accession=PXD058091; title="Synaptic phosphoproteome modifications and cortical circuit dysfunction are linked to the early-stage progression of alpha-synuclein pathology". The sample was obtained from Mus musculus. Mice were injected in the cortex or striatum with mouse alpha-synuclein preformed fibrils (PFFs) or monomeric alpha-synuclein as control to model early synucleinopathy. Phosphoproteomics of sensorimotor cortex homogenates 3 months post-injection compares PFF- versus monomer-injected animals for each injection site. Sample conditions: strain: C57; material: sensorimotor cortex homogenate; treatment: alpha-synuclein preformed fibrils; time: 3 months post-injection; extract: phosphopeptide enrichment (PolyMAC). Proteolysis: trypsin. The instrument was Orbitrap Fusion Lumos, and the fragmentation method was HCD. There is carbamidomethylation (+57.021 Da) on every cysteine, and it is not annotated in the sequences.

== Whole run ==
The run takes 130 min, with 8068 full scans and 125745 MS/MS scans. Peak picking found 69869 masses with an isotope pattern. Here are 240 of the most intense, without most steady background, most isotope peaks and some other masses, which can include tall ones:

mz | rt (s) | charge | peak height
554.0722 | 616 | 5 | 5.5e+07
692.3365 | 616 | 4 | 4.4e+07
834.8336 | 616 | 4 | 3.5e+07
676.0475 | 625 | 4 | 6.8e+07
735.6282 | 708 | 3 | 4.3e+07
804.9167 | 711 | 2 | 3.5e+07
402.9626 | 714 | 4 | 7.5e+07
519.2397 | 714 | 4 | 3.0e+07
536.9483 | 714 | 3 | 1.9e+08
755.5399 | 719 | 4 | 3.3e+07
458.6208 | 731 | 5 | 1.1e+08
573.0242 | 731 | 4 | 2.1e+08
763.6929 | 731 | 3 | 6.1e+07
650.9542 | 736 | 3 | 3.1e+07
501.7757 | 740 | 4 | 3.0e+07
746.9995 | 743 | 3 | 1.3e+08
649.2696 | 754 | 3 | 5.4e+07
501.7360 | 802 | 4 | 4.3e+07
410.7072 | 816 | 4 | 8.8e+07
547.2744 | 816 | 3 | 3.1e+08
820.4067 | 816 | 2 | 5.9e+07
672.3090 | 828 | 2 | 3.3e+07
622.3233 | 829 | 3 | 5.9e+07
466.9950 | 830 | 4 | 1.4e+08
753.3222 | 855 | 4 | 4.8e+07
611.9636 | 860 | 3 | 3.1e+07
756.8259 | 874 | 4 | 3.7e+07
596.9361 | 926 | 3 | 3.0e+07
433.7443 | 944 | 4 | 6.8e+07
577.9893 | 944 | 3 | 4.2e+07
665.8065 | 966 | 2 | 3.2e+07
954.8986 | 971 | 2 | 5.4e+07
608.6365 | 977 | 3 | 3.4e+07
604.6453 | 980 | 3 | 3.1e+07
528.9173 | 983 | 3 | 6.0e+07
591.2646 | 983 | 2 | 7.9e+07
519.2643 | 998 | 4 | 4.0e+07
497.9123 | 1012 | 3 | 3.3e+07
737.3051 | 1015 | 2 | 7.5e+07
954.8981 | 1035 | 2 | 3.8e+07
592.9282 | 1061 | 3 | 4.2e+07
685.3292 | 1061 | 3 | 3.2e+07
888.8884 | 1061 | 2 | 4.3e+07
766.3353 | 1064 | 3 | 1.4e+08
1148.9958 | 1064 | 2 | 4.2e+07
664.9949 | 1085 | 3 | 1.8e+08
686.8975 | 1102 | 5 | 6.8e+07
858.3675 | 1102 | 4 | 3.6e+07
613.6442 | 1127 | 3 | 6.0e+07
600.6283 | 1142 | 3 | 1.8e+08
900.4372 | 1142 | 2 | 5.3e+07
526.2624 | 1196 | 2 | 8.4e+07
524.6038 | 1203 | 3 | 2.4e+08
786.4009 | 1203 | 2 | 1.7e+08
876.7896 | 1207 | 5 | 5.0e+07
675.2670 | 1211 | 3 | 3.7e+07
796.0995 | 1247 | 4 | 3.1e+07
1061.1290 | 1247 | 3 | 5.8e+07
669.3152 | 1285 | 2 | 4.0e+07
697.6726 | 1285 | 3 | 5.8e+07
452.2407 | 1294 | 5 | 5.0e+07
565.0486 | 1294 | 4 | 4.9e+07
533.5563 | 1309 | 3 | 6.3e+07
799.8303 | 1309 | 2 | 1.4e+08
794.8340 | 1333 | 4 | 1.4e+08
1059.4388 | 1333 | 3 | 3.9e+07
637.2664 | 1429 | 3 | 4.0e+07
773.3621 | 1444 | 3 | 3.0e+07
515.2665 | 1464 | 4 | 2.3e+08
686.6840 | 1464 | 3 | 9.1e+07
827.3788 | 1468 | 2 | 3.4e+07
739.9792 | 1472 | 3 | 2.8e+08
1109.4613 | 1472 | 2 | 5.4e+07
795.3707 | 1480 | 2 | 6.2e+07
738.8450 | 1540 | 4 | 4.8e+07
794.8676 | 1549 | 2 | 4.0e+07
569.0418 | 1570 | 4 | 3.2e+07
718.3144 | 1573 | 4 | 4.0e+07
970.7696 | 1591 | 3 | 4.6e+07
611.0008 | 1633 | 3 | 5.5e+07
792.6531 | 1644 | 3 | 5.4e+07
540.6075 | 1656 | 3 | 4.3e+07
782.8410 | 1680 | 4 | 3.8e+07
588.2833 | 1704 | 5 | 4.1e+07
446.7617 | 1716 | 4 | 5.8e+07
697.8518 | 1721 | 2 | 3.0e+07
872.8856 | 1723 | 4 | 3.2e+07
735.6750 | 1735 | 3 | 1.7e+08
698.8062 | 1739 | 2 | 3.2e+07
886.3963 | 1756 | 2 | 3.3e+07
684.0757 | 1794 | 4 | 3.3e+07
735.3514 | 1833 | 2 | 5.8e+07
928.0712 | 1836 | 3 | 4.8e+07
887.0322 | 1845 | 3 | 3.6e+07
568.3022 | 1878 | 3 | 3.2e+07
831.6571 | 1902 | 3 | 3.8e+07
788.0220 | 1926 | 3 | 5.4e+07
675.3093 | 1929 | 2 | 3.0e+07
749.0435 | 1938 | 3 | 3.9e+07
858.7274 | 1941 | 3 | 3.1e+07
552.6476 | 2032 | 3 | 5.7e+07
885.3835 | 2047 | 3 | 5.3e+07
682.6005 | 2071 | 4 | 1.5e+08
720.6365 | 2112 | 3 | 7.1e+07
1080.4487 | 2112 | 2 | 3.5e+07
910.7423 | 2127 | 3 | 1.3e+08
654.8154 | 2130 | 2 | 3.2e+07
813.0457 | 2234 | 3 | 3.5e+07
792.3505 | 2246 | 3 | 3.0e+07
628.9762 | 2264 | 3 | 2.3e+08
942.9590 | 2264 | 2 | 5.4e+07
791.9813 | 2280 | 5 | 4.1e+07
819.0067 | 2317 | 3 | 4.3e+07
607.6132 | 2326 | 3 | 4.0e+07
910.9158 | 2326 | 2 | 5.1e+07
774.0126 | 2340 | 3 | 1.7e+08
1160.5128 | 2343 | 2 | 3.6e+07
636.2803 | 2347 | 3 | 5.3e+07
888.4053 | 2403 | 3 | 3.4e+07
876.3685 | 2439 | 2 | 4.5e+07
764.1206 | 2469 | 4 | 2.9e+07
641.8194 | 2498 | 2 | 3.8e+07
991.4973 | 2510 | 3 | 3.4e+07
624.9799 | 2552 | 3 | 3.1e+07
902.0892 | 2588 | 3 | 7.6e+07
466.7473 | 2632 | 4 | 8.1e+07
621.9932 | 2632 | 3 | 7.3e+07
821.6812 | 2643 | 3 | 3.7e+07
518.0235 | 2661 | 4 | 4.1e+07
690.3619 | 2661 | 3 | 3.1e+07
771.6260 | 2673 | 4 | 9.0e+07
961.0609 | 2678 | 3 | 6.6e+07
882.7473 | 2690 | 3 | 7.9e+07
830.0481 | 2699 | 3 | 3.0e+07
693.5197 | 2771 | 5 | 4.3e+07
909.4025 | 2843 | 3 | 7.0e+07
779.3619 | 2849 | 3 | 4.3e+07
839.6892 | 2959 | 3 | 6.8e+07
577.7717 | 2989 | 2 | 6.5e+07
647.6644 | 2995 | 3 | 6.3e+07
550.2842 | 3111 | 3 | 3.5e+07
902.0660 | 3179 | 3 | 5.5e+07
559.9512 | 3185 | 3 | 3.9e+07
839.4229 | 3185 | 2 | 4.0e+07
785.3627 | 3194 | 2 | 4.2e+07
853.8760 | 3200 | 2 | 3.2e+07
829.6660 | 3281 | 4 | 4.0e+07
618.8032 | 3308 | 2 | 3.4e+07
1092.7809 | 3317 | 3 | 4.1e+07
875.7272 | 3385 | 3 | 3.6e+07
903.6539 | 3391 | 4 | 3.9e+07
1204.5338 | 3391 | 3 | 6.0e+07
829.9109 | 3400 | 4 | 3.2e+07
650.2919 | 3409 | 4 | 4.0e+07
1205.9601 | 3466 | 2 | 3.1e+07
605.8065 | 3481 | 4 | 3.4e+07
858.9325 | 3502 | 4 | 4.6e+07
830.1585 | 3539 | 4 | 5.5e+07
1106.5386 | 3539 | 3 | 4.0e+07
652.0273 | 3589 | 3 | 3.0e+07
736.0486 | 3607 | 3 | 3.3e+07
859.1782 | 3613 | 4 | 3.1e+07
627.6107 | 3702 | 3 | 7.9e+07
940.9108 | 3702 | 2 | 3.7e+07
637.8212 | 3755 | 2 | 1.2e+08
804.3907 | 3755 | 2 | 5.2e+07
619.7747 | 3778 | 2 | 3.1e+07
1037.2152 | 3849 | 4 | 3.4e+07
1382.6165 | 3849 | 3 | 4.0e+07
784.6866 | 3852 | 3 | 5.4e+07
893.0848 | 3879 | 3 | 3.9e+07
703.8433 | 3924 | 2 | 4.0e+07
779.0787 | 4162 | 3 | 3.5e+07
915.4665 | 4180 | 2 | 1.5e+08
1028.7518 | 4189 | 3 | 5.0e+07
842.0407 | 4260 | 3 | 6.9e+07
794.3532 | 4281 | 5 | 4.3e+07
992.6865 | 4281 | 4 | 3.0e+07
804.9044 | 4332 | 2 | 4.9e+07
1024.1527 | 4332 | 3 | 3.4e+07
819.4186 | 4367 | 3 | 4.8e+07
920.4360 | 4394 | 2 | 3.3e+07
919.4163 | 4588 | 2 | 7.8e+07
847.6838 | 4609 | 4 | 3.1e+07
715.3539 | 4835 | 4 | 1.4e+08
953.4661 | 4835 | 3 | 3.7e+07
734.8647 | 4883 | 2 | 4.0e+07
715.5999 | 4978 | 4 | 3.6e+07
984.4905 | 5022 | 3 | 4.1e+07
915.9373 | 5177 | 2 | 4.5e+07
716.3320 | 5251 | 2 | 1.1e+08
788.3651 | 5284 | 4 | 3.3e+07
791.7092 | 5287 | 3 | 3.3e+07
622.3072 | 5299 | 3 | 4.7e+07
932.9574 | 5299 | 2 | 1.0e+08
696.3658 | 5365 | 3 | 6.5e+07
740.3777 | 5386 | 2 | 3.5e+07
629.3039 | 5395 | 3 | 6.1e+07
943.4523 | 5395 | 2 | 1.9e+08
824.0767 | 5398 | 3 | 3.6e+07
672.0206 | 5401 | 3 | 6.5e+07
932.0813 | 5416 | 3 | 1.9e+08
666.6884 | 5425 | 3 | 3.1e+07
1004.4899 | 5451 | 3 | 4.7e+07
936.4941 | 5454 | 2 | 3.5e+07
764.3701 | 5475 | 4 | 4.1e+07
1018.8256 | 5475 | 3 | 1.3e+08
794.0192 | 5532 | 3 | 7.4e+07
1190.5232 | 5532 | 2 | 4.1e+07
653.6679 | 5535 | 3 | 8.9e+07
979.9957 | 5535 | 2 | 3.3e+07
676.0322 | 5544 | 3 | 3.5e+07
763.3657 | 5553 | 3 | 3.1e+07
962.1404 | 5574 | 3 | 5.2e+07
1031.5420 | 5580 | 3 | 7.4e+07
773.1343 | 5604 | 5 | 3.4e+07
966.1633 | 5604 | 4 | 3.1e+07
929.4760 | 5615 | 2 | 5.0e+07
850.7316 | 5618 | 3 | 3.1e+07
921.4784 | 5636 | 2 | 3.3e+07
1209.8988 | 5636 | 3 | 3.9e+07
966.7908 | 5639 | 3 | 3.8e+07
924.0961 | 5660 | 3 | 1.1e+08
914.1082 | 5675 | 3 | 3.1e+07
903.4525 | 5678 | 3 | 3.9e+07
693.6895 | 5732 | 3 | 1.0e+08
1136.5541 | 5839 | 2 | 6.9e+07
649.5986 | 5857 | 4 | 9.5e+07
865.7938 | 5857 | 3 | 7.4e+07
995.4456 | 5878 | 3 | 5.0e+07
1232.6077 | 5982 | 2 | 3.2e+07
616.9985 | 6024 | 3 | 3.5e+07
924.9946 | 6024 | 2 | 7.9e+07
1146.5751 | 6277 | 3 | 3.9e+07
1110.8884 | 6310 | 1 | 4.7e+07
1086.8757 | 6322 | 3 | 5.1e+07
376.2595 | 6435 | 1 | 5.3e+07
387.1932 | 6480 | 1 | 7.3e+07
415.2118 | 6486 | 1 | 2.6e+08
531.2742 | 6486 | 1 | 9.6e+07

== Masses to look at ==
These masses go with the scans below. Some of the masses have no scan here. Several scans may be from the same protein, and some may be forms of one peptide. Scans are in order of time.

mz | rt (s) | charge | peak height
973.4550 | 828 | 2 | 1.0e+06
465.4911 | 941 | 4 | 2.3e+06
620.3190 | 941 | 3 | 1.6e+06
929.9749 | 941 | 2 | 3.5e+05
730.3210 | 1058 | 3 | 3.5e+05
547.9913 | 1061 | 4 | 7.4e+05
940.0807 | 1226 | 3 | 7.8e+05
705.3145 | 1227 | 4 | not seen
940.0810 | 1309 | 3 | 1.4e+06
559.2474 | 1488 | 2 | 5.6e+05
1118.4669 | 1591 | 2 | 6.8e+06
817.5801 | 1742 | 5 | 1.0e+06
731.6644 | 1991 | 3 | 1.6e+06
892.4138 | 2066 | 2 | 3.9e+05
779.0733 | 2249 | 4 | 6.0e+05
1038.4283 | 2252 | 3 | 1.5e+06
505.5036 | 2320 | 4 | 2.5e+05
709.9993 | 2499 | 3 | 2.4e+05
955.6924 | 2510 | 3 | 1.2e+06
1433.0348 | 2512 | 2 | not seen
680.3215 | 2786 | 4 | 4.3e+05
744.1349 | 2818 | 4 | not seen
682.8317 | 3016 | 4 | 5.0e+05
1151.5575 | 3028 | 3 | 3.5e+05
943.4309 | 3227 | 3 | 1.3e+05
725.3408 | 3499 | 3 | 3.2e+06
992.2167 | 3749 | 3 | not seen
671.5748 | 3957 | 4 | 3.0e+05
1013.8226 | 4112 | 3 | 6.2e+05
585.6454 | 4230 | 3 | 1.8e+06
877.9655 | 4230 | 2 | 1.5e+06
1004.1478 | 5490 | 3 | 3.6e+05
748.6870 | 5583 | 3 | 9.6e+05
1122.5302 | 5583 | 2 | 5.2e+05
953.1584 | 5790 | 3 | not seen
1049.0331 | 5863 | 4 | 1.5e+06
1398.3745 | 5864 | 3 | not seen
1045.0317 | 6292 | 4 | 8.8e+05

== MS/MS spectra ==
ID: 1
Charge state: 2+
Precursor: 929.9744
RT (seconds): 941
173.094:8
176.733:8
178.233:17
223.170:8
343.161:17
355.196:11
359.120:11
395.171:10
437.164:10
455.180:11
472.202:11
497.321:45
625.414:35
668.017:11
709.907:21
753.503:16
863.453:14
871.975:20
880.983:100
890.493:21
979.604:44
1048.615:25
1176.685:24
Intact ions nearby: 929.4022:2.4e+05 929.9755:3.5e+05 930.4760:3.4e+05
Annotation: 497.32 y4 | 625.41 y5 +K | 753.50 y6 +K | 979.60 y8 +PE | 343.16 b3 +LND | 472.20 b4 +E | 1048.62 y9-H3PO4 | 1176.69 y10-H3PO4 | 709.91 y12-H3PO4 2+ | 455.18 b4-NH3 | 880.98 parent-H3PO4 2+ | 355.20 int. PEK | 359.12 int. NDE
Proposed sequence: LNDELQS[+79.9663]PEKKPRPK
Probability: 99%
Could also be: -
From: 480-kDa ankyrinG (Ank3, W6PPR4)

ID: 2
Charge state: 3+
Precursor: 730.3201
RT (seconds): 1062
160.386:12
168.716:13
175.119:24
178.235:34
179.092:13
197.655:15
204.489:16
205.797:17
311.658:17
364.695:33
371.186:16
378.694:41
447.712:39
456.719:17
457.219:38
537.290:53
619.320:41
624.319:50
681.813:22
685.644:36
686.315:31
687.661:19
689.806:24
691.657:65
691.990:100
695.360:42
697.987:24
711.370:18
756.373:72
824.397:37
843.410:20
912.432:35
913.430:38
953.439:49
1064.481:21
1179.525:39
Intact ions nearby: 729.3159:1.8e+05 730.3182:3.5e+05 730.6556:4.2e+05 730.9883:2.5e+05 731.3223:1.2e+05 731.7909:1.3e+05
Annotation: 175.12 y1 +R | 537.29 y4 +PHQ | 624.32 y5 +S | 695.36 y6 +A | 824.40 y7 +E | 953.44 y8 +E | 1179.53 y10 +PE | 619.32 b5 | 756.37 b6 +H | 378.69 b6 2+ | 843.41 b7 +S | 1064.48 y9-H2O | 912.43 b8-H3PO4 | 456.72 b8-H3PO4 2+ | 913.43 b8-H3PO4 13C
Proposed sequence: FRVSEHSS[+79.9663]PEEEASPHQR
Probability: 95%
Could also be: -
From: Protein phosphatase 1 regulatory subunit 1B (Ppp1r1b, Q60829)

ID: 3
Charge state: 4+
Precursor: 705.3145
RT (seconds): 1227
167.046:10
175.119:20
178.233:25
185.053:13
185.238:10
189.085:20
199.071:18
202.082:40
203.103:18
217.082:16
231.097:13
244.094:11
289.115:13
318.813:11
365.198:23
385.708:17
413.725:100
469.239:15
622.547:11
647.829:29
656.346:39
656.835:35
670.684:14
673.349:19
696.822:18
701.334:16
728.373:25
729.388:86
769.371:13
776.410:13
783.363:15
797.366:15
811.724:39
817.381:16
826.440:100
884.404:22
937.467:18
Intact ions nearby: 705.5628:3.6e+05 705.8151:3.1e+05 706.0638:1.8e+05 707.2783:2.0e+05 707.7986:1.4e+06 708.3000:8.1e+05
Annotation: 175.12 y1 +R | 729.39 y6 | 365.20 y6 2+ | 826.44 y7 +P | 413.73 y7 2+ | 202.08 b2 +SN | 289.12 b3 +S | 937.47 y8-NH3 | 469.24 y8-NH3 2+ | 185.05 b2-NH3 | 244.09 int. EN
Proposed sequence: SNSPENRVPTQQS[+79.9663]EDDQPPEEAKR
Probability: 55%
Could also be: SNSPENRVPT[+79.9663]QQSEDDQPPEEAKR 25%; SNS[+79.9663]PENRVPTQQSEDDQPPEEAKR 10%
From: 480-kDa ankyrinG (Ank3, W6PPR4)

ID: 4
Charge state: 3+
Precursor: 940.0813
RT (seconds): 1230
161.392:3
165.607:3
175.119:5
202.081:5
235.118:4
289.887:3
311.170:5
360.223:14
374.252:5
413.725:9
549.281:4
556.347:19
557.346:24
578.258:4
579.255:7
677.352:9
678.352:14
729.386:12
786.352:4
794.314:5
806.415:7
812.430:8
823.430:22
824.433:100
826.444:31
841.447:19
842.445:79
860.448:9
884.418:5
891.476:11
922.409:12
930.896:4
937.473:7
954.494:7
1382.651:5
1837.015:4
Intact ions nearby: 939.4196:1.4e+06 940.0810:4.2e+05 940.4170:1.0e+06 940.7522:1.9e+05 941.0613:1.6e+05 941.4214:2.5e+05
Annotation: 175.12 y1 +R | 374.25 y3 +AK | 729.39 y6 +PEE | 826.44 y7 +P | 413.73 y7 2+ | 954.49 y8 +Q | 202.08 b2 +SN | 884.42 b8 | 937.47 y8-NH3
Proposed sequence: SNSPENRVPTQQS[+79.9663]EDDQPPEEAKR
Probability: 50%
Could also be: SNSPENRVPT[+79.9663]QQSEDDQPPEEAKR 25%; SNS[+79.9663]PENRVPTQQSEDDQPPEEAKR 15%
From: 480-kDa ankyrinG (Ank3, W6PPR4)

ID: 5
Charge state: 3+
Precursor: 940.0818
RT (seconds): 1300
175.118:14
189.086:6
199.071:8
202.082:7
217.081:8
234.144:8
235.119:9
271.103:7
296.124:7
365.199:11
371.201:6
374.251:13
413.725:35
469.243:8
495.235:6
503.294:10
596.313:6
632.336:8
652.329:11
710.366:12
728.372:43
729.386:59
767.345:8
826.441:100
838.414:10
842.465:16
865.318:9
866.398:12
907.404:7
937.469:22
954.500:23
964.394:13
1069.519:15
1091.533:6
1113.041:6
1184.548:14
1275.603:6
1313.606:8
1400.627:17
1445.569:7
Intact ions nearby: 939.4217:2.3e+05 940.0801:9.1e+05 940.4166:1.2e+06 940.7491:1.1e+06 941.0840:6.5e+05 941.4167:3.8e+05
Annotation: 175.12 y1 +R | 374.25 y3 +AK | 503.29 y4 +E | 632.34 y5 +E | 729.39 y6 +P | 365.20 y6 2+ | 826.44 y7 +P | 413.73 y7 2+ | 954.50 y8 +Q | 1069.52 y9 +D | 1184.55 y10 +D | 1313.61 y11 +E | 1400.63 y12 +S | 202.08 b2 +SN | 865.32 b7 | 964.39 b8 +V | 937.47 y8-NH3 | 469.24 y8-NH3 2+ | 271.10 b3-H3PO4 | 767.35 b7-H3PO4 | 866.40 b8-H3PO4 | 189.09 int. SE-CO | 199.07 int. SE-H2O | 217.08 int. SE | 596.31 int. PENRV | 652.33 int. PPEEAK
Proposed sequence: SNS[+79.9663]PENRVPTQQSEDDQPPEEAKR
Probability: 98%
Could also be: -
From: 480-kDa ankyrinG (Ank3, W6PPR4)

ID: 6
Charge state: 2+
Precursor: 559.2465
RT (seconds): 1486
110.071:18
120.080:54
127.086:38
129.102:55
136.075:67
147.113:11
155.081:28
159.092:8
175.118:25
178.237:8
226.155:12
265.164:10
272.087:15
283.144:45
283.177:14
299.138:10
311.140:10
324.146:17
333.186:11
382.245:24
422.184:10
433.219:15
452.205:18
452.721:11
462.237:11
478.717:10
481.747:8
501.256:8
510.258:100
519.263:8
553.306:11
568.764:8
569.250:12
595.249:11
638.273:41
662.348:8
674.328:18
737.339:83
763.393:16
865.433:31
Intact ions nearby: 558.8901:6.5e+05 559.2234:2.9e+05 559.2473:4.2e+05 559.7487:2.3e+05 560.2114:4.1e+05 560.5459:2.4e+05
Annotation: 175.12 y1 +R | 422.18 y3 +SC | 569.25 y4 +F | 155.08 b2 +GP | 283.18 b3 +K | 382.25 b4 +V | 638.27 y5-H3PO4 | 737.34 y6-H3PO4 | 865.43 y7-H3PO4 | 433.22 y7-H3PO4 2+ | 481.75 y8-H3PO4 2+ | 265.16 b3-H2O | 127.09 a2 | 510.26 parent-H3PO4 2+ | 226.16 int. PK | 120.08 imm F
Proposed sequence: GPKVS[+79.9663]FSCR
Probability: 99%
Could also be: -
From: Potassium/sodium hyperpolarization-activated cyclic nucleotide-gated channel 2 (Hcn2, O88703)

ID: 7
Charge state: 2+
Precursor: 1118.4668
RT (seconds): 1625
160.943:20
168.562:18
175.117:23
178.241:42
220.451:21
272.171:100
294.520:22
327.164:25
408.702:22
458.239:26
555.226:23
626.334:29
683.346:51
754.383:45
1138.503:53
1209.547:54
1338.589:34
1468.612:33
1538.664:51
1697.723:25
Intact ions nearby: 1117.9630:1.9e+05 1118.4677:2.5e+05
Annotation: 175.12 y1 +R | 272.17 y2 +P | 458.24 y4 +GE | 626.33 y6 +PA | 683.35 y7 +G | 754.38 y8 +A | 1138.50 y12-H3PO4 | 1209.55 y13-H3PO4 | 1338.59 y14-H3PO4 | 1538.66 y16-H3PO4 | 327.16 int. PSAA
Proposed sequence: GAASGPSAAEEAGS[+79.9663]EEAGPAGEPR as its M+1 isotope
Probability: 90%
Could also be: -
From: Potassium/sodium hyperpolarization-activated cyclic nucleotide-gated channel 2 (Hcn2, O88703)

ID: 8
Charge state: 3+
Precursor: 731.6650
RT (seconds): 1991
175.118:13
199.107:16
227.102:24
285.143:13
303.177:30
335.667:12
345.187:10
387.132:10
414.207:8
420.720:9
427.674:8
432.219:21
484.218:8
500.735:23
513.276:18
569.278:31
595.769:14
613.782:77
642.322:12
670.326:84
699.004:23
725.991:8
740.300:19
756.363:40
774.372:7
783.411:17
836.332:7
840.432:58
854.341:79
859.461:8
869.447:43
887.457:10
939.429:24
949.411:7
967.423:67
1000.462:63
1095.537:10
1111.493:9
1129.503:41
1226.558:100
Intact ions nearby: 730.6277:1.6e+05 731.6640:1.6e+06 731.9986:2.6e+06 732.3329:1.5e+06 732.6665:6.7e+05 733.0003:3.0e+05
Annotation: 175.12 y1 +R | 303.18 y2 +Q | 432.22 y3 +E | 569.28 y4 +H | 285.14 y4 2+ | 670.33 y5 +T | 335.67 y5 2+ | 783.41 y6 +I | 840.43 y7 +G | 420.72 y7 2+ | 1000.46 y8 +C | 500.74 y8 2+ | 1129.50 y9 +E | 1226.56 y10 +P | 613.78 y10 2+ | 345.19 b3 +STR | 740.30 b6 +S[+79.9663]VE | 854.34 b7 +N | 427.67 b7 2+ | 967.42 b8 +L | 484.22 b8 2+ | 1111.49 y9-H2O | 414.21 b4-H3PO4 | 513.28 b5-H3PO4 | 642.32 b6-H3PO4 | 756.36 b7-H3PO4 | 836.33 b7-H2O | 869.45 b8-H3PO4 | 949.41 b8-H2O | 1095.54 b10-H3PO4 | 939.43 a8 | 699.00 parent-H3PO4 3+ | 725.99 parent-NH3 3+ | 199.11 int. PE-CO | 227.10 int. PE | 387.13 int. PEC
Proposed sequence: STRS[+79.9663]VENLPECGITHEQR
Probability: 90%
Could also be: ST[+79.9663]RSVENLPECGITHEQR 5%
From: Isoform 2 of Phosphatidylinositol 4-kinase beta (Pi4kb, Q8BKC8-2) (or a close relative)

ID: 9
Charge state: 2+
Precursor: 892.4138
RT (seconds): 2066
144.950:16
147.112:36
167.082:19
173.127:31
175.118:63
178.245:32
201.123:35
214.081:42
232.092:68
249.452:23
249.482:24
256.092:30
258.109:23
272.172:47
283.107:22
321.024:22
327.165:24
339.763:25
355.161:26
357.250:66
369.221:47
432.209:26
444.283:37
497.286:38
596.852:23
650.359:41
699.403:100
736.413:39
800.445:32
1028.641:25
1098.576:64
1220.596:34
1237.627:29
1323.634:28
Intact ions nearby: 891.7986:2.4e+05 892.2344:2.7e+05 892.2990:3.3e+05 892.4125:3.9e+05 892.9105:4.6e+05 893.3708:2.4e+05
Annotation: 147.11 y1 +K | 357.25 y3 +PL | 444.28 y4 +S | 699.40 y7 +PSA | 800.45 y8 +T | 1098.58 y11 +PSN | 232.09 b3 +SGS | 432.21 b5 +LS | 214.08 b3-H2O | 327.17 b4-H2O | 173.13 int. SL-CO | 201.12 int. SL
Proposed sequence: SGSLSSS[+79.9663]PSNTPSASPLK
Probability: 65%
Could also be: SGSLSS[+79.9663]SPSNTPSASPLK 20%; something else 15%
From: 480-kDa ankyrinG (Ank3, W6PPR4)

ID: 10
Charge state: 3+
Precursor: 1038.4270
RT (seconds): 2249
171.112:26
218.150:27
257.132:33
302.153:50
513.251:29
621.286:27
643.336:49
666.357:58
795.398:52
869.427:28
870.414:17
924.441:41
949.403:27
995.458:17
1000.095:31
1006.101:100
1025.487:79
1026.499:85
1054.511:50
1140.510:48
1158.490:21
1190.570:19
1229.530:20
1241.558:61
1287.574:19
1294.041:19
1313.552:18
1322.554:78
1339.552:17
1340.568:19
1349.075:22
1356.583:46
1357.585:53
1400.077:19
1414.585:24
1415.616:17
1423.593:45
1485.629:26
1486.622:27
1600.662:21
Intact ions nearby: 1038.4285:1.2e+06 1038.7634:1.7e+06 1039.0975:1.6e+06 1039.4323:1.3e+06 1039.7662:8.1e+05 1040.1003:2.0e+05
Annotation: 218.15 y2 +AK | 666.36 y5 +YRE | 795.40 y6 +E | 924.44 y7 +E | 1025.49 y8 +T | 513.25 y8 2+ | 1140.51 y9 +D | 1241.56 y10 +T | 621.29 y10 2+ | 1356.58 y11 +D | 1485.63 y12 +E | 1600.66 y13 +D | 171.11 b2 +GL | 302.15 b3 +M | 643.34 b7 | 869.43 b9 +PE | 1054.51 b11 +GQ | 1339.55 y11-NH3 | 1357.59 y24-H3PO4 2+ | 1026.50 y8 13C | 1486.62 y12 13C
Proposed sequence: GLMAGGRPEGQYS[+79.9663]EDEDTDTEEYREAK
Probability: 98%
Could also be: -
From: Chaperone Ric-8A (Ric8a, Q3TIR3)

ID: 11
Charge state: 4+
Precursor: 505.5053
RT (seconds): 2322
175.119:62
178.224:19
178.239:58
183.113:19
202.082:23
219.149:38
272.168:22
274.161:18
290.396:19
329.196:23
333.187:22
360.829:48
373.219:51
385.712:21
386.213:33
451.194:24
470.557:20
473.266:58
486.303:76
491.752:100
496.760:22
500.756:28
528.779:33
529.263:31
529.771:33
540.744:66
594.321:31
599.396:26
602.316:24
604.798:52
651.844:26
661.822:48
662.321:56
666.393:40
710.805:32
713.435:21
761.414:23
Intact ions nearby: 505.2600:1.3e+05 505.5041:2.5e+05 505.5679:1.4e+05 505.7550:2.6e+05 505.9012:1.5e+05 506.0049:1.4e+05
Annotation: 175.12 y1 +R | 272.17 y2 +P | 373.22 y3 +T | 486.30 y4 +L | 599.40 y5 +L | 713.44 y6 +N | 540.74 b9 2+ | 360.83 b9 3+ | 710.81 b12 2+ +PEN | 274.16 b5-NH3 2+ | 385.71 b7-H3PO4 2+ | 491.75 b9-H3PO4 2+ | 604.80 b11-H3PO4 2+ | 661.82 b12-H3PO4 2+ | 662.32 b12-H3PO4 2+ 13C
Proposed sequence: RRPGPHS[+79.9663]PDPENLLTPR
Probability: 99%
Could also be: -
From: Large ribosomal subunit protein mL64 (Gadd45gip1, Q9CR59)

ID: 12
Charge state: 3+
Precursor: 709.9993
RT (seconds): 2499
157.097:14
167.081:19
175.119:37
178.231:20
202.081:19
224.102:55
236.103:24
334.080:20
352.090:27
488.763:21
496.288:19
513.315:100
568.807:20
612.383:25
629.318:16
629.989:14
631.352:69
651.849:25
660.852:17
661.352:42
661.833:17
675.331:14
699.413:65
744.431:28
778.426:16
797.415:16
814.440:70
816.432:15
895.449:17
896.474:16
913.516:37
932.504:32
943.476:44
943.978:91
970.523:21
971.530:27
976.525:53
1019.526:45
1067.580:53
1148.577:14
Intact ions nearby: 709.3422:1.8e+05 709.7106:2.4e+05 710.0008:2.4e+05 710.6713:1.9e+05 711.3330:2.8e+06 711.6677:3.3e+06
Annotation: 175.12 y1 +R | 631.35 y6 | 744.43 y7 +L | 932.50 y9 +GM | 1019.53 y10 +S | 202.08 b2 +SN | 629.32 y12-H2O 2+
Proposed sequence: SNS[+79.9663]LDKQQQSGMLGNSVVR
Probability: 75%
Could also be: S[+79.9663]NSLDKQQQSGMLGNSVVR 15%
From: Dedicator of cytokinesis protein 9 (Dock9, Q8BIK4)

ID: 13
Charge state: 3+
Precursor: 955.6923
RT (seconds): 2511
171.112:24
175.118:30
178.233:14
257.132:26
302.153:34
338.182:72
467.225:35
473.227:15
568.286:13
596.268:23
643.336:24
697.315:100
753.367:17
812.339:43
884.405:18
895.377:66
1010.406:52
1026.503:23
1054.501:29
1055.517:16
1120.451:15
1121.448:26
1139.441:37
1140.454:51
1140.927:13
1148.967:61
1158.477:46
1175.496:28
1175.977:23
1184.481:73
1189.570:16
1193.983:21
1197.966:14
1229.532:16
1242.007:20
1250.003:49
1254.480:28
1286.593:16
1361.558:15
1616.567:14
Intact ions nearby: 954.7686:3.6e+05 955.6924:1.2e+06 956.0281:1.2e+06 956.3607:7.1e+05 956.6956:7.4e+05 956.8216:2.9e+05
Compared with scan 10, the neutral mass is about 248.20 Da lighter. The peaks in common include that scan's b2, b3, b7 and b11.
Annotation: 175.12 y1 +R | 338.18 y2 +Y | 467.23 y3 +E | 596.27 y4 +E | 697.32 y5 +T | 812.34 y6 +D | 171.11 b2 +GL | 302.15 b3 +M | 643.34 b7 | 1054.50 b11 | 895.38 y7-H3PO4 | 1010.41 y8-H3PO4 | 1139.44 y9-H3PO4 | 1254.48 y10-H3PO4 | 1140.93 y18-H3PO4 2+ | 1286.59 b13-H3PO4 | 1140.45 y9-H3PO4 13C
Proposed sequence: GLMAGGRPEGQYS[+79.9663]EDEDT[+79.9663]DTEEYR
Probability: 90%
Could also be: GLMAGGRPEGQY[+79.9663]SEDEDT[+79.9663]DTEEYR 5%
From: Chaperone Ric-8A (Ric8a, Q3TIR3)

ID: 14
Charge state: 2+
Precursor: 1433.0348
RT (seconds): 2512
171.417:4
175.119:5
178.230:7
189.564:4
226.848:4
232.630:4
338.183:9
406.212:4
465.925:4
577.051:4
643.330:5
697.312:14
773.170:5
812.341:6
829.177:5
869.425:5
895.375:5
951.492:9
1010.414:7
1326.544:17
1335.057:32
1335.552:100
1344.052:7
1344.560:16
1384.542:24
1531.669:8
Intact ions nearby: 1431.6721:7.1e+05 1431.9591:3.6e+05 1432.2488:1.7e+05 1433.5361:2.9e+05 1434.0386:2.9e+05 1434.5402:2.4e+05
Same neutral mass as scan 13, at another charge and at about the same time. The peaks in common include scan 13's b7, y1, y2, y5 and y6.
Annotation: 175.12 y1 +R | 338.18 y2 +Y | 697.31 y5 +TEE | 812.34 y6 +D | 643.33 b7 | 869.43 b9 +PE | 895.38 y7-H3PO4 | 1010.41 y8-H3PO4
Proposed sequence: GLMAGGRPEGQYS[+79.9663]EDEDT[+79.9663]DTEEYR
Probability: 55%
Could also be: GLMAGGRPEGQY[+79.9663]SEDEDT[+79.9663]DTEEYR 30%; something else 15%
From: Chaperone Ric-8A (Ric8a, Q3TIR3)

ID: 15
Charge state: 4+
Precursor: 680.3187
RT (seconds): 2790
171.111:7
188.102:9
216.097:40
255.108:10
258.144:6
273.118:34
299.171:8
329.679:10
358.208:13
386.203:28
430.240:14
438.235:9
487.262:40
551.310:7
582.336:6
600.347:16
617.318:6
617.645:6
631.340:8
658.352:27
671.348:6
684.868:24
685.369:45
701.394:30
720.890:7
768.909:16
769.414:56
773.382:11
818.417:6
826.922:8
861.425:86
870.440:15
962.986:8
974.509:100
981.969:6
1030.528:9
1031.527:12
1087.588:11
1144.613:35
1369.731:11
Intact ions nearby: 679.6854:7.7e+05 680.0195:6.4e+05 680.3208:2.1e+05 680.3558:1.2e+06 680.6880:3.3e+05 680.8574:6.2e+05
Annotation: 658.35 y6 | 329.68 y6 2+ | 773.38 y7 +D | 1030.53 y10 +SGL | 216.10 y4-NH3 2+ | 981.97 b21-H3PO4 2+
Proposed sequence: TAAPSPDRRDSAS[+79.9663]PGAASGLDPLDSAR
Probability: 25%
Could also be: TAAPS[+79.9663]PDRRDSASPGAASGLDPLDSAR 15%; T[+79.9663]AAPSPDRRDSASPGAASGLDPLDSAR 10%; something else 50%
From: Potassium/sodium hyperpolarization-activated cyclic nucleotide-gated channel 2 (Hcn2, O88703), if the peptide is right
Probable second peptide in the scan: NTGIICTIGPASR (2+, m/z 680.36): 273.12 b3 | 386.20 b4 | 430.24 y4 | 487.26 y5 | 600.35 y6 | 701.39 y7 | 861.43 y8 | 974.51 y9 | 1087.59 y10 | 1144.61 y11

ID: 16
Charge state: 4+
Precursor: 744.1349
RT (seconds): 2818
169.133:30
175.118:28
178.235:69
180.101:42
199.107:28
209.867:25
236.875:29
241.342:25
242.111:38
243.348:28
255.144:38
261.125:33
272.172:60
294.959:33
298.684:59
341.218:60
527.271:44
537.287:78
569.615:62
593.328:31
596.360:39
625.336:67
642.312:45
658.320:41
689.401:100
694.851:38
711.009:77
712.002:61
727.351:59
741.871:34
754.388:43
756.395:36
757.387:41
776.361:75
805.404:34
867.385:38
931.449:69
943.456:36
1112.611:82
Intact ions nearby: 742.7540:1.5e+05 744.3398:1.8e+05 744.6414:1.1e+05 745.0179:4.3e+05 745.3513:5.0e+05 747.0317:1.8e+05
Annotation: 175.12 y1 +R | 272.17 y2 +P | 596.36 y5 +PRA | 298.68 y5 2+ | 642.31 y12 2+ | 805.40 y16 2+ | 569.62 y17 3+ +P | 689.40 b7 | 1112.61 b12 | 255.14 y2-NH3 | 593.33 y12-H3PO4 2+ | 756.40 y16-H3PO4 2+ | 625.34 b14-NH3 2+ | 242.11 int. SPG
Proposed sequence: RAPPGPLPPAASPGPPAASPPAAPSS[+79.9663]PRAPR as its M+1 isotope
Probability: 85%
Could also be: something else 15%
From: Potassium/sodium hyperpolarization-activated cyclic nucleotide-gated channel 2 (Hcn2, O88703)

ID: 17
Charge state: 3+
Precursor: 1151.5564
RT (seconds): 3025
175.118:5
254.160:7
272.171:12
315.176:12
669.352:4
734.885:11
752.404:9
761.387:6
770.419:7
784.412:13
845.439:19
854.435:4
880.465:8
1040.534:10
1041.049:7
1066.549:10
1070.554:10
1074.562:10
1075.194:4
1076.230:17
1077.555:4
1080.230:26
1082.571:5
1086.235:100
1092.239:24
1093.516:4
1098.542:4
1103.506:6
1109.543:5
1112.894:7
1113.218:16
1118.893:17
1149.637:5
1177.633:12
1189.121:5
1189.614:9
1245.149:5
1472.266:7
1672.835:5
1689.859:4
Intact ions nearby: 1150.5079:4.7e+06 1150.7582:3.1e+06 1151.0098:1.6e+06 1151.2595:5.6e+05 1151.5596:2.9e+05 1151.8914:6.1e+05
Annotation: 175.12 y1 +R | 272.17 y2 +P | 315.18 b3 +ASR | 669.35 y14-H3PO4 2+ | 761.39 y16-H3PO4 2+ | 1689.86 y18-H3PO4 | 845.44 y18-H3PO4 2+ | 1040.53 y22-H3PO4 2+ | 1189.12 y25-H3PO4 2+ | 254.16 b5-H2O 2+ | 752.40 b8-H3PO4 | 880.47 b9-H3PO4 | 1177.63 b12-H3PO4 | 734.89 b15-H3PO4 2+ | 784.41 b16-H3PO4 2+ | 1118.89 parent-H3PO4 3+ | 1189.61 y25-H3PO4 2+ 13C
Proposed sequence: ASRPLSAS[+79.9663]QPSLPHGVPAPSPAASARPASSST[+79.9663]PR
Probability: 15%
Could also be: ASRPLS[+79.9663]ASQPSLPHGVPAPSPAASARPASSST[+79.9663]PR 10%; ASRPLSAS[+79.9663]QPSLPHGVPAPSPAASARPASS[+79.9663]STPR 5%; ASRPLSAS[+79.9663]QPSLPHGVPAPSPAASARPAS[+79.9663]SSTPR 5%; something else 65%
From: Potassium/sodium hyperpolarization-activated cyclic nucleotide-gated channel 2 (Hcn2, O88703), if the peptide is right

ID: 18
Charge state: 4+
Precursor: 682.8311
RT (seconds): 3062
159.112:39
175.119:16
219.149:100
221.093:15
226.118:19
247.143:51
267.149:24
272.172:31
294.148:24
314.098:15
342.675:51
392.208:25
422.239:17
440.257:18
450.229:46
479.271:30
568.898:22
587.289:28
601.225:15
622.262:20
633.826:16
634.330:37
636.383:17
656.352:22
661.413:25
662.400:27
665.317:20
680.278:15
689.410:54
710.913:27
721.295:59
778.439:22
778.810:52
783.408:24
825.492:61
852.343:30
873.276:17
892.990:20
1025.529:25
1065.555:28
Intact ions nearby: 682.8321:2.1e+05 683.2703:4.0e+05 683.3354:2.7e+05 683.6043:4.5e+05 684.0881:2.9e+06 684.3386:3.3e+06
Annotation: 175.12 y1 +R | 272.17 y2 +P | 479.27 b5 | 689.41 b7 +PL | 665.32 b14-NH3 2+ | 661.41 a7
Proposed sequence: RAPPGPLPPAAS[+79.9663]PGPPAAS[+79.9663]PPAAPSSPR
Probability: 25%
Could also be: RAPPGPLPPAAS[+79.9663]PGPPAASPPAAPSS[+79.9663]PR 15%; RAPPGPLPPAAS[+79.9663]PGPPAASPPAAPS[+79.9663]SPR 10%; RAPPGPLPPAASPGPPAAS[+79.9663]PPAAPSS[+79.9663]PR 5%; something else 45%
From: Potassium/sodium hyperpolarization-activated cyclic nucleotide-gated channel 2 (Hcn2, O88703), if the peptide is right

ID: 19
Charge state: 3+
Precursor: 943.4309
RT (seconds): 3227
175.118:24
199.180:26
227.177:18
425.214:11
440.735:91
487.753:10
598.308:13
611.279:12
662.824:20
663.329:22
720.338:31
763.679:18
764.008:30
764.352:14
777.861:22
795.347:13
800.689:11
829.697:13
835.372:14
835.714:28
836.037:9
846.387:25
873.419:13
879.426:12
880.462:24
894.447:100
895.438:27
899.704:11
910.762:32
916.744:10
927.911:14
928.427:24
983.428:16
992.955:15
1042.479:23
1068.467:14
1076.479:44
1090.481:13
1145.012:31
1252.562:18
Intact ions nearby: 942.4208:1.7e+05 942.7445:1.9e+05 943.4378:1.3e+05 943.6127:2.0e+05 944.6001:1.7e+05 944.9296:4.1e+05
Annotation: 175.12 y1 +R | 425.21 y3 +SY | 611.28 y5 +GE | 880.46 y7 +LR | 440.74 y7 2+ | 598.31 y10 2+ +LSD | 662.82 y11 2+ +E | 720.34 y12 2+ +D | 777.86 y13 2+ +D | 846.39 y14 2+ +H | 927.91 y15 2+ +Y | 227.18 b2 +LL | 983.43 y16-H2O 2+ | 1076.48 y18-H3PO4 2+ | 1145.01 y19-H3PO4 2+ | 1252.56 y21-H3PO4 2+ | 199.18 a2 | 910.76 parent-H3PO4 3+ | 663.33 y11 2+ 13C
Proposed sequence: LLSQHS[+79.9663]VEYHDDELSDLRGESYR
Probability: 90%
Could also be: -
From: 480-kDa ankyrinG (Ank3, W6PPR4)

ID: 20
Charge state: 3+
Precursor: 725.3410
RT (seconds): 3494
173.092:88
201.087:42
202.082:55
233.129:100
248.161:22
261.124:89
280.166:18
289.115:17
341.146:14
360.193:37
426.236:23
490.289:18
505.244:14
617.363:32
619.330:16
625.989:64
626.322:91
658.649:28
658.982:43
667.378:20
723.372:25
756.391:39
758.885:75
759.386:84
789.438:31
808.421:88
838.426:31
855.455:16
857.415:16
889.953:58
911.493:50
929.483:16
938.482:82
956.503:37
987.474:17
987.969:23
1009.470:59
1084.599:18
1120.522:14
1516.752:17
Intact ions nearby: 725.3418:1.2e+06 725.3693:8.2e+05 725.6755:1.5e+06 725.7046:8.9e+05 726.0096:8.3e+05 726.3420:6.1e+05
Annotation: 248.16 y2 +TK | 490.29 y4 +EL | 619.33 y5 +E | 756.39 y6 +H | 855.46 y7 +V | 956.50 y8 +T | 1084.60 y9 +K | 857.42 y14 2+ | 987.47 y16 2+ +PY | 658.65 y16 3+ | 201.09 b2 +AE | 838.43 y7-NH3 | 938.48 y8-H2O | 723.37 y12-H3PO4 2+ | 1516.75 y13-H3PO4 | 758.89 y13-H3PO4 2+ | 808.42 y14-H3PO4 2+ | 889.95 y15-H3PO4 2+ | 1120.52 b10-H3PO4 | 173.09 a2 | 233.13 int. PY-CO | 261.12 int. PY | 360.19 int. PYV | 658.98 y16 3+ 13C | 759.39 y13-H3PO4 2+ 13C | 987.97 y16 2+ 13C
Proposed sequence: AEPYVAS[+79.9663]EYKTVHEELTK
Probability: 99%
Could also be: -
From: Dedicator of cytokinesis protein 9 (Dock9, Q8BIK4)

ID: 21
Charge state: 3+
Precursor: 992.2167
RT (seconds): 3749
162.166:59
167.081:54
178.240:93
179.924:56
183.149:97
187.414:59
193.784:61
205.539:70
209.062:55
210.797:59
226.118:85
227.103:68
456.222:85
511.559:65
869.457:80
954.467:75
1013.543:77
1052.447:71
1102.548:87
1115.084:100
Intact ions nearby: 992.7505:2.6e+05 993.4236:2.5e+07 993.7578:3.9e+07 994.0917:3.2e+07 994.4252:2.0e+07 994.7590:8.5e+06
Annotation: no ion series assigned
Proposed sequence: no reliable match

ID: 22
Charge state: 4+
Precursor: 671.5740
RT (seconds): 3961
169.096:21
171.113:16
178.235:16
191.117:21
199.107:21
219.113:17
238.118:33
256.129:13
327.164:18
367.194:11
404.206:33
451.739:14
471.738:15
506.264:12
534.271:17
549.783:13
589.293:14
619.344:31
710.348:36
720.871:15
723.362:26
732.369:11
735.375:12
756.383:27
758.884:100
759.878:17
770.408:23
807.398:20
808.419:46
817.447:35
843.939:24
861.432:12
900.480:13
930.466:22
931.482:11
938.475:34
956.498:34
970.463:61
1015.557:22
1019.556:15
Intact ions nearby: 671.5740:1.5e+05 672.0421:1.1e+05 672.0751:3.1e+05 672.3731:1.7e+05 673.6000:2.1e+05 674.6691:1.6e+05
Against scan 20, this peptide measures about 509.27 Da heavier. Shared peaks include that scan's y6 and y8. Moved by the same mass: scan 20's b2 to 710.35 (b6 here).
Annotation: 756.38 y6 | 956.50 y8 +TV | 219.11 b2 +FA | 710.35 b6 | 807.40 b7 +P | 404.21 b7 2+ | 970.46 b8 +Y | 723.36 y12-H3PO4 2+ | 758.88 y13-H3PO4 2+ | 808.42 y14-H3PO4 2+ | 938.48 y16-H3PO4 2+ | 191.12 a2 | 171.11 int. VA
Proposed sequence: FAYKAEPYVAS[+79.9663]EYKTVHEELTK
Probability: 90%
Could also be: -
From: Dedicator of cytokinesis protein 9 (Dock9, Q8BIK4)

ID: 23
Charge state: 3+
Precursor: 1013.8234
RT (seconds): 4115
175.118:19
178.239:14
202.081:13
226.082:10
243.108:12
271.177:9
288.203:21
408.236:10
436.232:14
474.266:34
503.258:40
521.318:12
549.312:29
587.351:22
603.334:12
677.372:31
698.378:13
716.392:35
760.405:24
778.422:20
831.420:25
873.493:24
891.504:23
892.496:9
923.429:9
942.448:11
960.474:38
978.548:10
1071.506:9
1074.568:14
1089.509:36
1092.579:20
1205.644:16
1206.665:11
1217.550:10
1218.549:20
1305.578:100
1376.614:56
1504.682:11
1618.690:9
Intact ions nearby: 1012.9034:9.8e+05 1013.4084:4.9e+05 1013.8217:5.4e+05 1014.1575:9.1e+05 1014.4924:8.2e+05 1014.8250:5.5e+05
Annotation: 175.12 y1 +R | 288.20 y2 +L | 474.27 y4 +GE | 587.35 y5 +L | 716.39 y6 +E | 831.42 y7 +D | 960.47 y8 +E | 1089.51 y9 +E | 1218.55 y10 +E | 1305.58 y11 +S | 1376.61 y12 +A | 1504.68 y13 +Q | 436.23 b4 | 549.31 b5 +L | 677.37 b6 +Q | 778.42 b7 +T | 891.50 b8 +I | 978.55 b9 +S | 1092.58 b10 +N | 603.33 b11 2+ +L | 698.38 y6-H2O | 942.45 y8-H2O | 1071.51 y9-H2O | 760.41 b7-H2O | 873.49 b8-H2O | 1074.57 b10-H2O | 271.18 a3 | 408.24 a4 | 521.32 a5 | 202.08 int. SN | 243.11 int. NQ
Proposed sequence: AVQHLQTISNLSENQASEEEDELGELR
Probability: 99%
Could also be: -
From: Protein phosphatase 1 regulatory subunit 1B (Ppp1r1b, Q60829)

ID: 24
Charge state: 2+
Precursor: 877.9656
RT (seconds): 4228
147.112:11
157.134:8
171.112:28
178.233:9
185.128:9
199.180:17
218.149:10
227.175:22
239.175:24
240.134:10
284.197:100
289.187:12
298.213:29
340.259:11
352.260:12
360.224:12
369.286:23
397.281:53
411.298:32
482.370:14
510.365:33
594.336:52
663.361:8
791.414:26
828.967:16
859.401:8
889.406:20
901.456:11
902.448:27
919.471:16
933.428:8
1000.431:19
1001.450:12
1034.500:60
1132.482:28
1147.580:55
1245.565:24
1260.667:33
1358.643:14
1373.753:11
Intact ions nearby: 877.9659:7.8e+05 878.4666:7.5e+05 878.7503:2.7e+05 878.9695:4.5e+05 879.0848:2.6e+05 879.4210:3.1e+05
Annotation: 147.11 y1 +K | 218.15 y2 +A | 289.19 y3 +A | 360.22 y4 +A | 594.34 y6 +PH | 1132.48 y11 | 1245.57 y12 +L | 1358.64 y13 +L | 171.11 b2 +VA | 284.20 b3 +L | 397.28 b4 +L | 510.37 b5 +L | 663.36 y7-H3PO4 | 791.41 y9-H3PO4 | 919.47 y10-H3PO4 | 1000.43 y10-NH3 | 1034.50 y11-H3PO4 | 1147.58 y12-H3PO4 | 1260.67 y13-H3PO4 | 1373.75 y14-H3PO4 | 369.29 a4 | 482.37 a5 | 828.97 parent-H3PO4 2+ | 157.13 int. AL-CO | 185.13 int. AL | 199.18 int. LL-CO | 227.18 int. LL | 298.21 int. ALL | 340.26 int. LLL | 411.30 int. ALLL
Proposed sequence: VALLLLDQGAS[+79.9663]PHAAAK
Probability: 99%
Could also be: -
From: 480-kDa ankyrinG (Ank3, W6PPR4)

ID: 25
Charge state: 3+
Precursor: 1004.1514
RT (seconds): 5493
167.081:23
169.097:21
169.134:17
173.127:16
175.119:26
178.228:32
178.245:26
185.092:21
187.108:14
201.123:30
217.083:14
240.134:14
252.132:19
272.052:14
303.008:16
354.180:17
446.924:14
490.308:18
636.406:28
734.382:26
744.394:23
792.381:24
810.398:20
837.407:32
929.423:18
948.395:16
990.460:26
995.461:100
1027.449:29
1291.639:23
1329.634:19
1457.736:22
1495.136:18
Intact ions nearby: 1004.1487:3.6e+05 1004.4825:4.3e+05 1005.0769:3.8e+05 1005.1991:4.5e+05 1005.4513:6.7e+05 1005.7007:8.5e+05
Annotation: no ion series assigned
Proposed sequence: no confident match

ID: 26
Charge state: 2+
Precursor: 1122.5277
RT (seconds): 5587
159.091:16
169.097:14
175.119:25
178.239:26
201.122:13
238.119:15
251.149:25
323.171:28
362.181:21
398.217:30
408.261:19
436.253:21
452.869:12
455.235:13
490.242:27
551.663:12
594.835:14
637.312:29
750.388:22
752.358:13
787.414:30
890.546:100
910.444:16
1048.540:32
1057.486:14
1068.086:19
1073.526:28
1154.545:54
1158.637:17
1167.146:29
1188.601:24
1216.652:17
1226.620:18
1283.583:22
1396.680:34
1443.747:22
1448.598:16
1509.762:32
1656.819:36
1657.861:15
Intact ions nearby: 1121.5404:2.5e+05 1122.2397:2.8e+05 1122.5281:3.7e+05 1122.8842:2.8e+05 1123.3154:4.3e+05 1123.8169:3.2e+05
Annotation: 175.12 y1 +R | 1057.49 y8 | 1154.55 y9 +P | 1283.58 y10 +E | 1396.68 y11 +L | 1509.76 y12 +L | 1656.82 y13 +F | 362.18 b3-H3PO4 | 490.24 b4-H3PO4 | 637.31 b5-H3PO4 | 750.39 b6-H3PO4 | 1073.53 parent-H3PO4 2+ | 159.09 imm W
Proposed sequence: [+42.0106]-S[+79.9663]LHQFLLEPITCHAWNR
Probability: 99%
Could also be: -
From: Actin-related protein 2/3 complex subunit 1A (Arpc1a, Q9R0Q6)

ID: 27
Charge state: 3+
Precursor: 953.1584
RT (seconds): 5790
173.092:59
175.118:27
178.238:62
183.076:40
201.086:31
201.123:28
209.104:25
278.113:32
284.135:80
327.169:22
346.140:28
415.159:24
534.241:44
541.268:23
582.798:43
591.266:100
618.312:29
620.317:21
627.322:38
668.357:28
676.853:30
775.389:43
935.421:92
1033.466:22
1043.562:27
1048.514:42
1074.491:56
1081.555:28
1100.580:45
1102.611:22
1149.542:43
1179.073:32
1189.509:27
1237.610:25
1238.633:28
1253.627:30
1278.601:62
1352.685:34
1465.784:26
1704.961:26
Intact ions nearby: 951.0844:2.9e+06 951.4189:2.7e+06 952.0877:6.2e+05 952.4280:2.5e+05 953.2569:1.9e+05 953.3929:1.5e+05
Annotation: 175.12 y1 +R | 534.24 y4 +AQC | 591.27 y5 +G | 775.39 y7 +AL | 935.42 y8 +C | 1048.51 y9 +L | 1149.54 y10 +T | 1278.60 y11 +E | 1081.56 b10 | 541.27 b10 2+ | 1253.63 b12 +TA | 627.32 b12 2+ | 1352.69 b13 +V | 676.85 b13 2+ | 1465.78 b14 +L | 582.80 b11-H2O 2+ | 618.31 b12-H2O 2+ | 173.09 int. TA
Proposed sequence: IVGCTHITAQTAVLIETLCALGAQCR as its M+1 isotope
Probability: 90%
Could also be: -
From: S-adenosylhomocysteine hydrolase-like protein 1 (Ahcyl1, Q80SW1)

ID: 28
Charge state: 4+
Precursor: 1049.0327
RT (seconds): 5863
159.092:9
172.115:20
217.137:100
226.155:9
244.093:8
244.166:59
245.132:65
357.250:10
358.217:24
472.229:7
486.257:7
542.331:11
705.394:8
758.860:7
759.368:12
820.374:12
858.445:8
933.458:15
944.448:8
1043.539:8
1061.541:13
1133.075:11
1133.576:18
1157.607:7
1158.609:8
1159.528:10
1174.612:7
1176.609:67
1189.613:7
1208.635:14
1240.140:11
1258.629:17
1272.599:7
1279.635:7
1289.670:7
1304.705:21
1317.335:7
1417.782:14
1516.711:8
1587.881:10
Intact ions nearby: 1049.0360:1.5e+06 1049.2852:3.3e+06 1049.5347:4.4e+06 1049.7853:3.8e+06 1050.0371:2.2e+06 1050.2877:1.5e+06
Annotation: 244.17 y2 +PK | 357.25 y3 +L | 542.33 y5 +GQ | 705.39 y6 +Y | 1176.61 y10 | 1304.71 y11 +K | 1417.78 y12 +L | 1587.88 y14 +GL | 1133.08 y19 2+ | 1189.61 y20 2+ +I | 1240.14 y21 2+ +T | 1289.67 y22 2+ +V | 245.13 b2 +ML | 358.22 b3 +L | 944.45 b9 | 1258.63 b11 +WK | 1516.71 b13 +EE | 758.86 b13 2+ | 1279.64 b33 3+ | 1317.34 b34 3+ +L | 226.16 y2-H2O | 1061.54 y9-H2O | 1158.61 y10-H2O | 217.14 a2 | 244.09 int. DQ | 486.26 int. KEEV | 159.09 imm W | 759.37 b13 2+ 13C | 1133.58 y19 2+ 13C
Proposed sequence: MLLADQGQSWKEEVVTIDTWM[+15.9949]QGLLKPTCLYGQLPK
Probability: 98%
Could also be: -
From: Glutathione S-transferase P 1 (Gstp1, P19157) (or a close relative)

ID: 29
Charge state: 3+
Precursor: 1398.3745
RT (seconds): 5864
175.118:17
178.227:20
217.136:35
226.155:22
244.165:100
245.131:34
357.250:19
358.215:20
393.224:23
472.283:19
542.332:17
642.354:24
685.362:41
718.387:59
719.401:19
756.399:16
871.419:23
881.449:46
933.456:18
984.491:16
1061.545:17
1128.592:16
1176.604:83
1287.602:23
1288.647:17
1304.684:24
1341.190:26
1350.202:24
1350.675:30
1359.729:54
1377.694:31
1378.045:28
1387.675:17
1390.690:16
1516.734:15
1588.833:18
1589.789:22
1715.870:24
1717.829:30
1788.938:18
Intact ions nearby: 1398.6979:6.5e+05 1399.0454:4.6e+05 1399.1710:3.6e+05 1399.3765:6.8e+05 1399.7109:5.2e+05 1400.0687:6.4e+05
Same neutral mass as scan 28, in a different charge state and at about the same time. Shared peaks include that scan's b2, b3, y2, y3, y5, y10 and y11.
Annotation: 244.17 y2 +PK | 357.25 y3 +L | 542.33 y5 +GQ | 1176.60 y10 | 1304.68 y11 +K | 245.13 b2 +ML | 358.22 b3 +L | 1387.68 b12 | 226.16 y2-H2O | 1061.55 y9-H2O | 217.14 a2
Proposed sequence: MLLADQGQSWKEEVVTIDTWM[+15.9949]QGLLKPTCLYGQLPK
Probability: 90%
Could also be: -
From: Glutathione S-transferase P 1 (Gstp1, P19157) (or a close relative)

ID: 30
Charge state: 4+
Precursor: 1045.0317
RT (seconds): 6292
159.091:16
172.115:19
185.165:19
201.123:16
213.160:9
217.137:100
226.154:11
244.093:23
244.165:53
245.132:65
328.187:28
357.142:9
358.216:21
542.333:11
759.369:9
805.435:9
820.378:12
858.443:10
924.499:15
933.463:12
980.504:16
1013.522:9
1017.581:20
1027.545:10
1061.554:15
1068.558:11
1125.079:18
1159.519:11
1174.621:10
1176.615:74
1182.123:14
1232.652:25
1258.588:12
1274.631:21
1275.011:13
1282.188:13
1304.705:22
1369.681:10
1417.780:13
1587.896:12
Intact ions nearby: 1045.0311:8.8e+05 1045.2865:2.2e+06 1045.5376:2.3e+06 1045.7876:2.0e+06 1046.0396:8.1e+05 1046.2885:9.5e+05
Against scan 29, the neutral mass is about 16.00 Da lighter. The peaks in common include that scan's b2, b3, y2, y5, y10 and y11.
Annotation: 244.17 y2 +PK | 542.33 y5 +GQL | 1176.62 y10 | 1304.71 y11 +K | 1417.78 y12 +L | 1587.90 y14 +GL | 1125.08 y19 2+ | 245.13 b2 +ML | 358.22 b3 +L | 226.15 y2-H2O | 1061.55 y9-H2O | 217.14 a2 | 201.12 int. VT | 244.09 int. DQ | 328.19 int. EVV | 159.09 imm W
Proposed sequence: MLLADQGQSWKEEVVTIDTWMQGLLKPTCLYGQLPK
Probability: 90%
Could also be: -
From: Glutathione S-transferase P 1 (Gstp1, P19157) (or a close relative)

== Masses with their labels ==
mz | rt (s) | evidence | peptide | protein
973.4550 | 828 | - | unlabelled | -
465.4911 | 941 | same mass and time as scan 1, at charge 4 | LNDELQS[+79.9663]PEKKPRPK | Ank3
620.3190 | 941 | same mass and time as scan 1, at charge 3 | LNDELQS[+79.9663]PEKKPRPK | Ank3
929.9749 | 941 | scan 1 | LNDELQS[+79.9663]PEKKPRPK | Ank3
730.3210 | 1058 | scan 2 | FRVSEHSS[+79.9663]PEEEASPHQR | Ppp1r1b
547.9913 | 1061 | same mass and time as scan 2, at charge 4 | FRVSEHSS[+79.9663]PEEEASPHQR | Ppp1r1b
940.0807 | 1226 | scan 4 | SNSPENRVPTQQS[+79.9663]EDDQPPEEAKR (site uncertain) | Ank3
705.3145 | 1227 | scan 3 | SNSPENRVPTQQS[+79.9663]EDDQPPEEAKR (site uncertain) | Ank3
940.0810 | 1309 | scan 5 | SNS[+79.9663]PENRVPTQQSEDDQPPEEAKR | Ank3
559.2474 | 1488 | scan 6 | GPKVS[+79.9663]FSCR | Hcn2
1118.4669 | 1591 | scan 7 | GAASGPSAAEEAGS[+79.9663]EEAGPAGEPR as its M+1 isotope | Hcn2
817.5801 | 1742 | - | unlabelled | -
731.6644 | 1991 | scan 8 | STRS[+79.9663]VENLPECGITHEQR (site uncertain) | Pi4kb (or a close relative)
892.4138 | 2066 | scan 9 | SGSLSSS[+79.9663]PSNTPSASPLK (site uncertain) | Ank3
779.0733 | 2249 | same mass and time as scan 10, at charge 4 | GLMAGGRPEGQYS[+79.9663]EDEDTDTEEYREAK | Ric8a
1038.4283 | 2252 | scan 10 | GLMAGGRPEGQYS[+79.9663]EDEDTDTEEYREAK | Ric8a
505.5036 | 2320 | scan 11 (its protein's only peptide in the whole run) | RRPGPHS[+79.9663]PDPENLLTPR | Gadd45gip1 (rests on one peptide)
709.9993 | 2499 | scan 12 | SNS[+79.9663]LDKQQQSGMLGNSVVR (site uncertain) | Dock9
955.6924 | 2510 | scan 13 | GLMAGGRPEGQYS[+79.9663]EDEDT[+79.9663]DTEEYR (site uncertain) | Ric8a
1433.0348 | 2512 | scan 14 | GLMAGGRPEGQYS[+79.9663]EDEDT[+79.9663]DTEEYR (site uncertain) | Ric8a
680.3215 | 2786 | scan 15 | TAAPSPDRRDSAS[+79.9663]PGAASGLDPLDSAR (only a guess) | Hcn2, if the peptide is right
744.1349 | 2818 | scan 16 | RAPPGPLPPAASPGPPAASPPAAPSS[+79.9663]PRAPR as its M+1 isotope | Hcn2
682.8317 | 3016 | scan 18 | RAPPGPLPPAAS[+79.9663]PGPPAAS[+79.9663]PPAAPSSPR (only a guess) | Hcn2, if the peptide is right
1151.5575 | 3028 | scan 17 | ASRPLSAS[+79.9663]QPSLPHGVPAPSPAASARPASSST[+79.9663]PR (only a guess) | Hcn2, if the peptide is right
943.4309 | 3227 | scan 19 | LLSQHS[+79.9663]VEYHDDELSDLRGESYR | Ank3
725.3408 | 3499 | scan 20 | AEPYVAS[+79.9663]EYKTVHEELTK | Dock9
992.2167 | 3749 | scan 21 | unlabelled | -
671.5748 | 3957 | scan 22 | FAYKAEPYVAS[+79.9663]EYKTVHEELTK | Dock9
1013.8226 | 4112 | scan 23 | AVQHLQTISNLSENQASEEEDELGELR | Ppp1r1b
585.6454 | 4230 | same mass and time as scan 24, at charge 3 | VALLLLDQGAS[+79.9663]PHAAAK | Ank3
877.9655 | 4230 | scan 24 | VALLLLDQGAS[+79.9663]PHAAAK | Ank3
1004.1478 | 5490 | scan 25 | unlabelled | -
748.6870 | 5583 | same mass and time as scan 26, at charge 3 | [+42.0106]-S[+79.9663]LHQFLLEPITCHAWNR | Arpc1a
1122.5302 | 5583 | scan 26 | [+42.0106]-S[+79.9663]LHQFLLEPITCHAWNR | Arpc1a
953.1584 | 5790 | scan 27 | IVGCTHITAQTAVLIETLCALGAQCR as its M+1 isotope | Ahcyl1
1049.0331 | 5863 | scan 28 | MLLADQGQSWKEEVVTIDTWM[+15.9949]QGLLKPTCLYGQLPK | Gstp1 (or a close relative)
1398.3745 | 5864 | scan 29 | MLLADQGQSWKEEVVTIDTWM[+15.9949]QGLLKPTCLYGQLPK | Gstp1 (or a close relative)
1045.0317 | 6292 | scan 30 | MLLADQGQSWKEEVVTIDTWMQGLLKPTCLYGQLPK | Gstp1 (or a close relative)

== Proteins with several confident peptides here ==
- Scans 1, 3, 4, 5, 9, 19 and 24: 5 peptides of 480-kDa ankyrinG (Ank3, W6PPR4). These scans cover residues 613-629, 1520-1537, 2430-2452, 2592-2606 and 2660-2683 of its 4332 residues.
- Scans 2 and 23: 2 peptides of Protein phosphatase 1 regulatory subunit 1B (Ppp1r1b, Q60829). These scans cover residues 39-56 and 81-107 of its 194 residues.
- Scans 6, 7 and 16: 3 peptides of Potassium/sodium hyperpolarization-activated cyclic nucleotide-gated channel 2 (Hcn2, O88703). These scans cover residues 97-129 and 732-762 of its 863 residues. Scans 15, 17 and 18 may belong here too.
- Scans 10, 13 and 14: 2 peptides of Chaperone Ric-8A (Ric8a, Q3TIR3). These scans cover residues 423-449 of its 530 residues.
- Scans 12, 20 and 22: 3 peptides of Dedicator of cytokinesis protein 9 (Dock9, Q8BIK4). These scans cover residues 926-947 and 1282-1300 of its 2055 residues.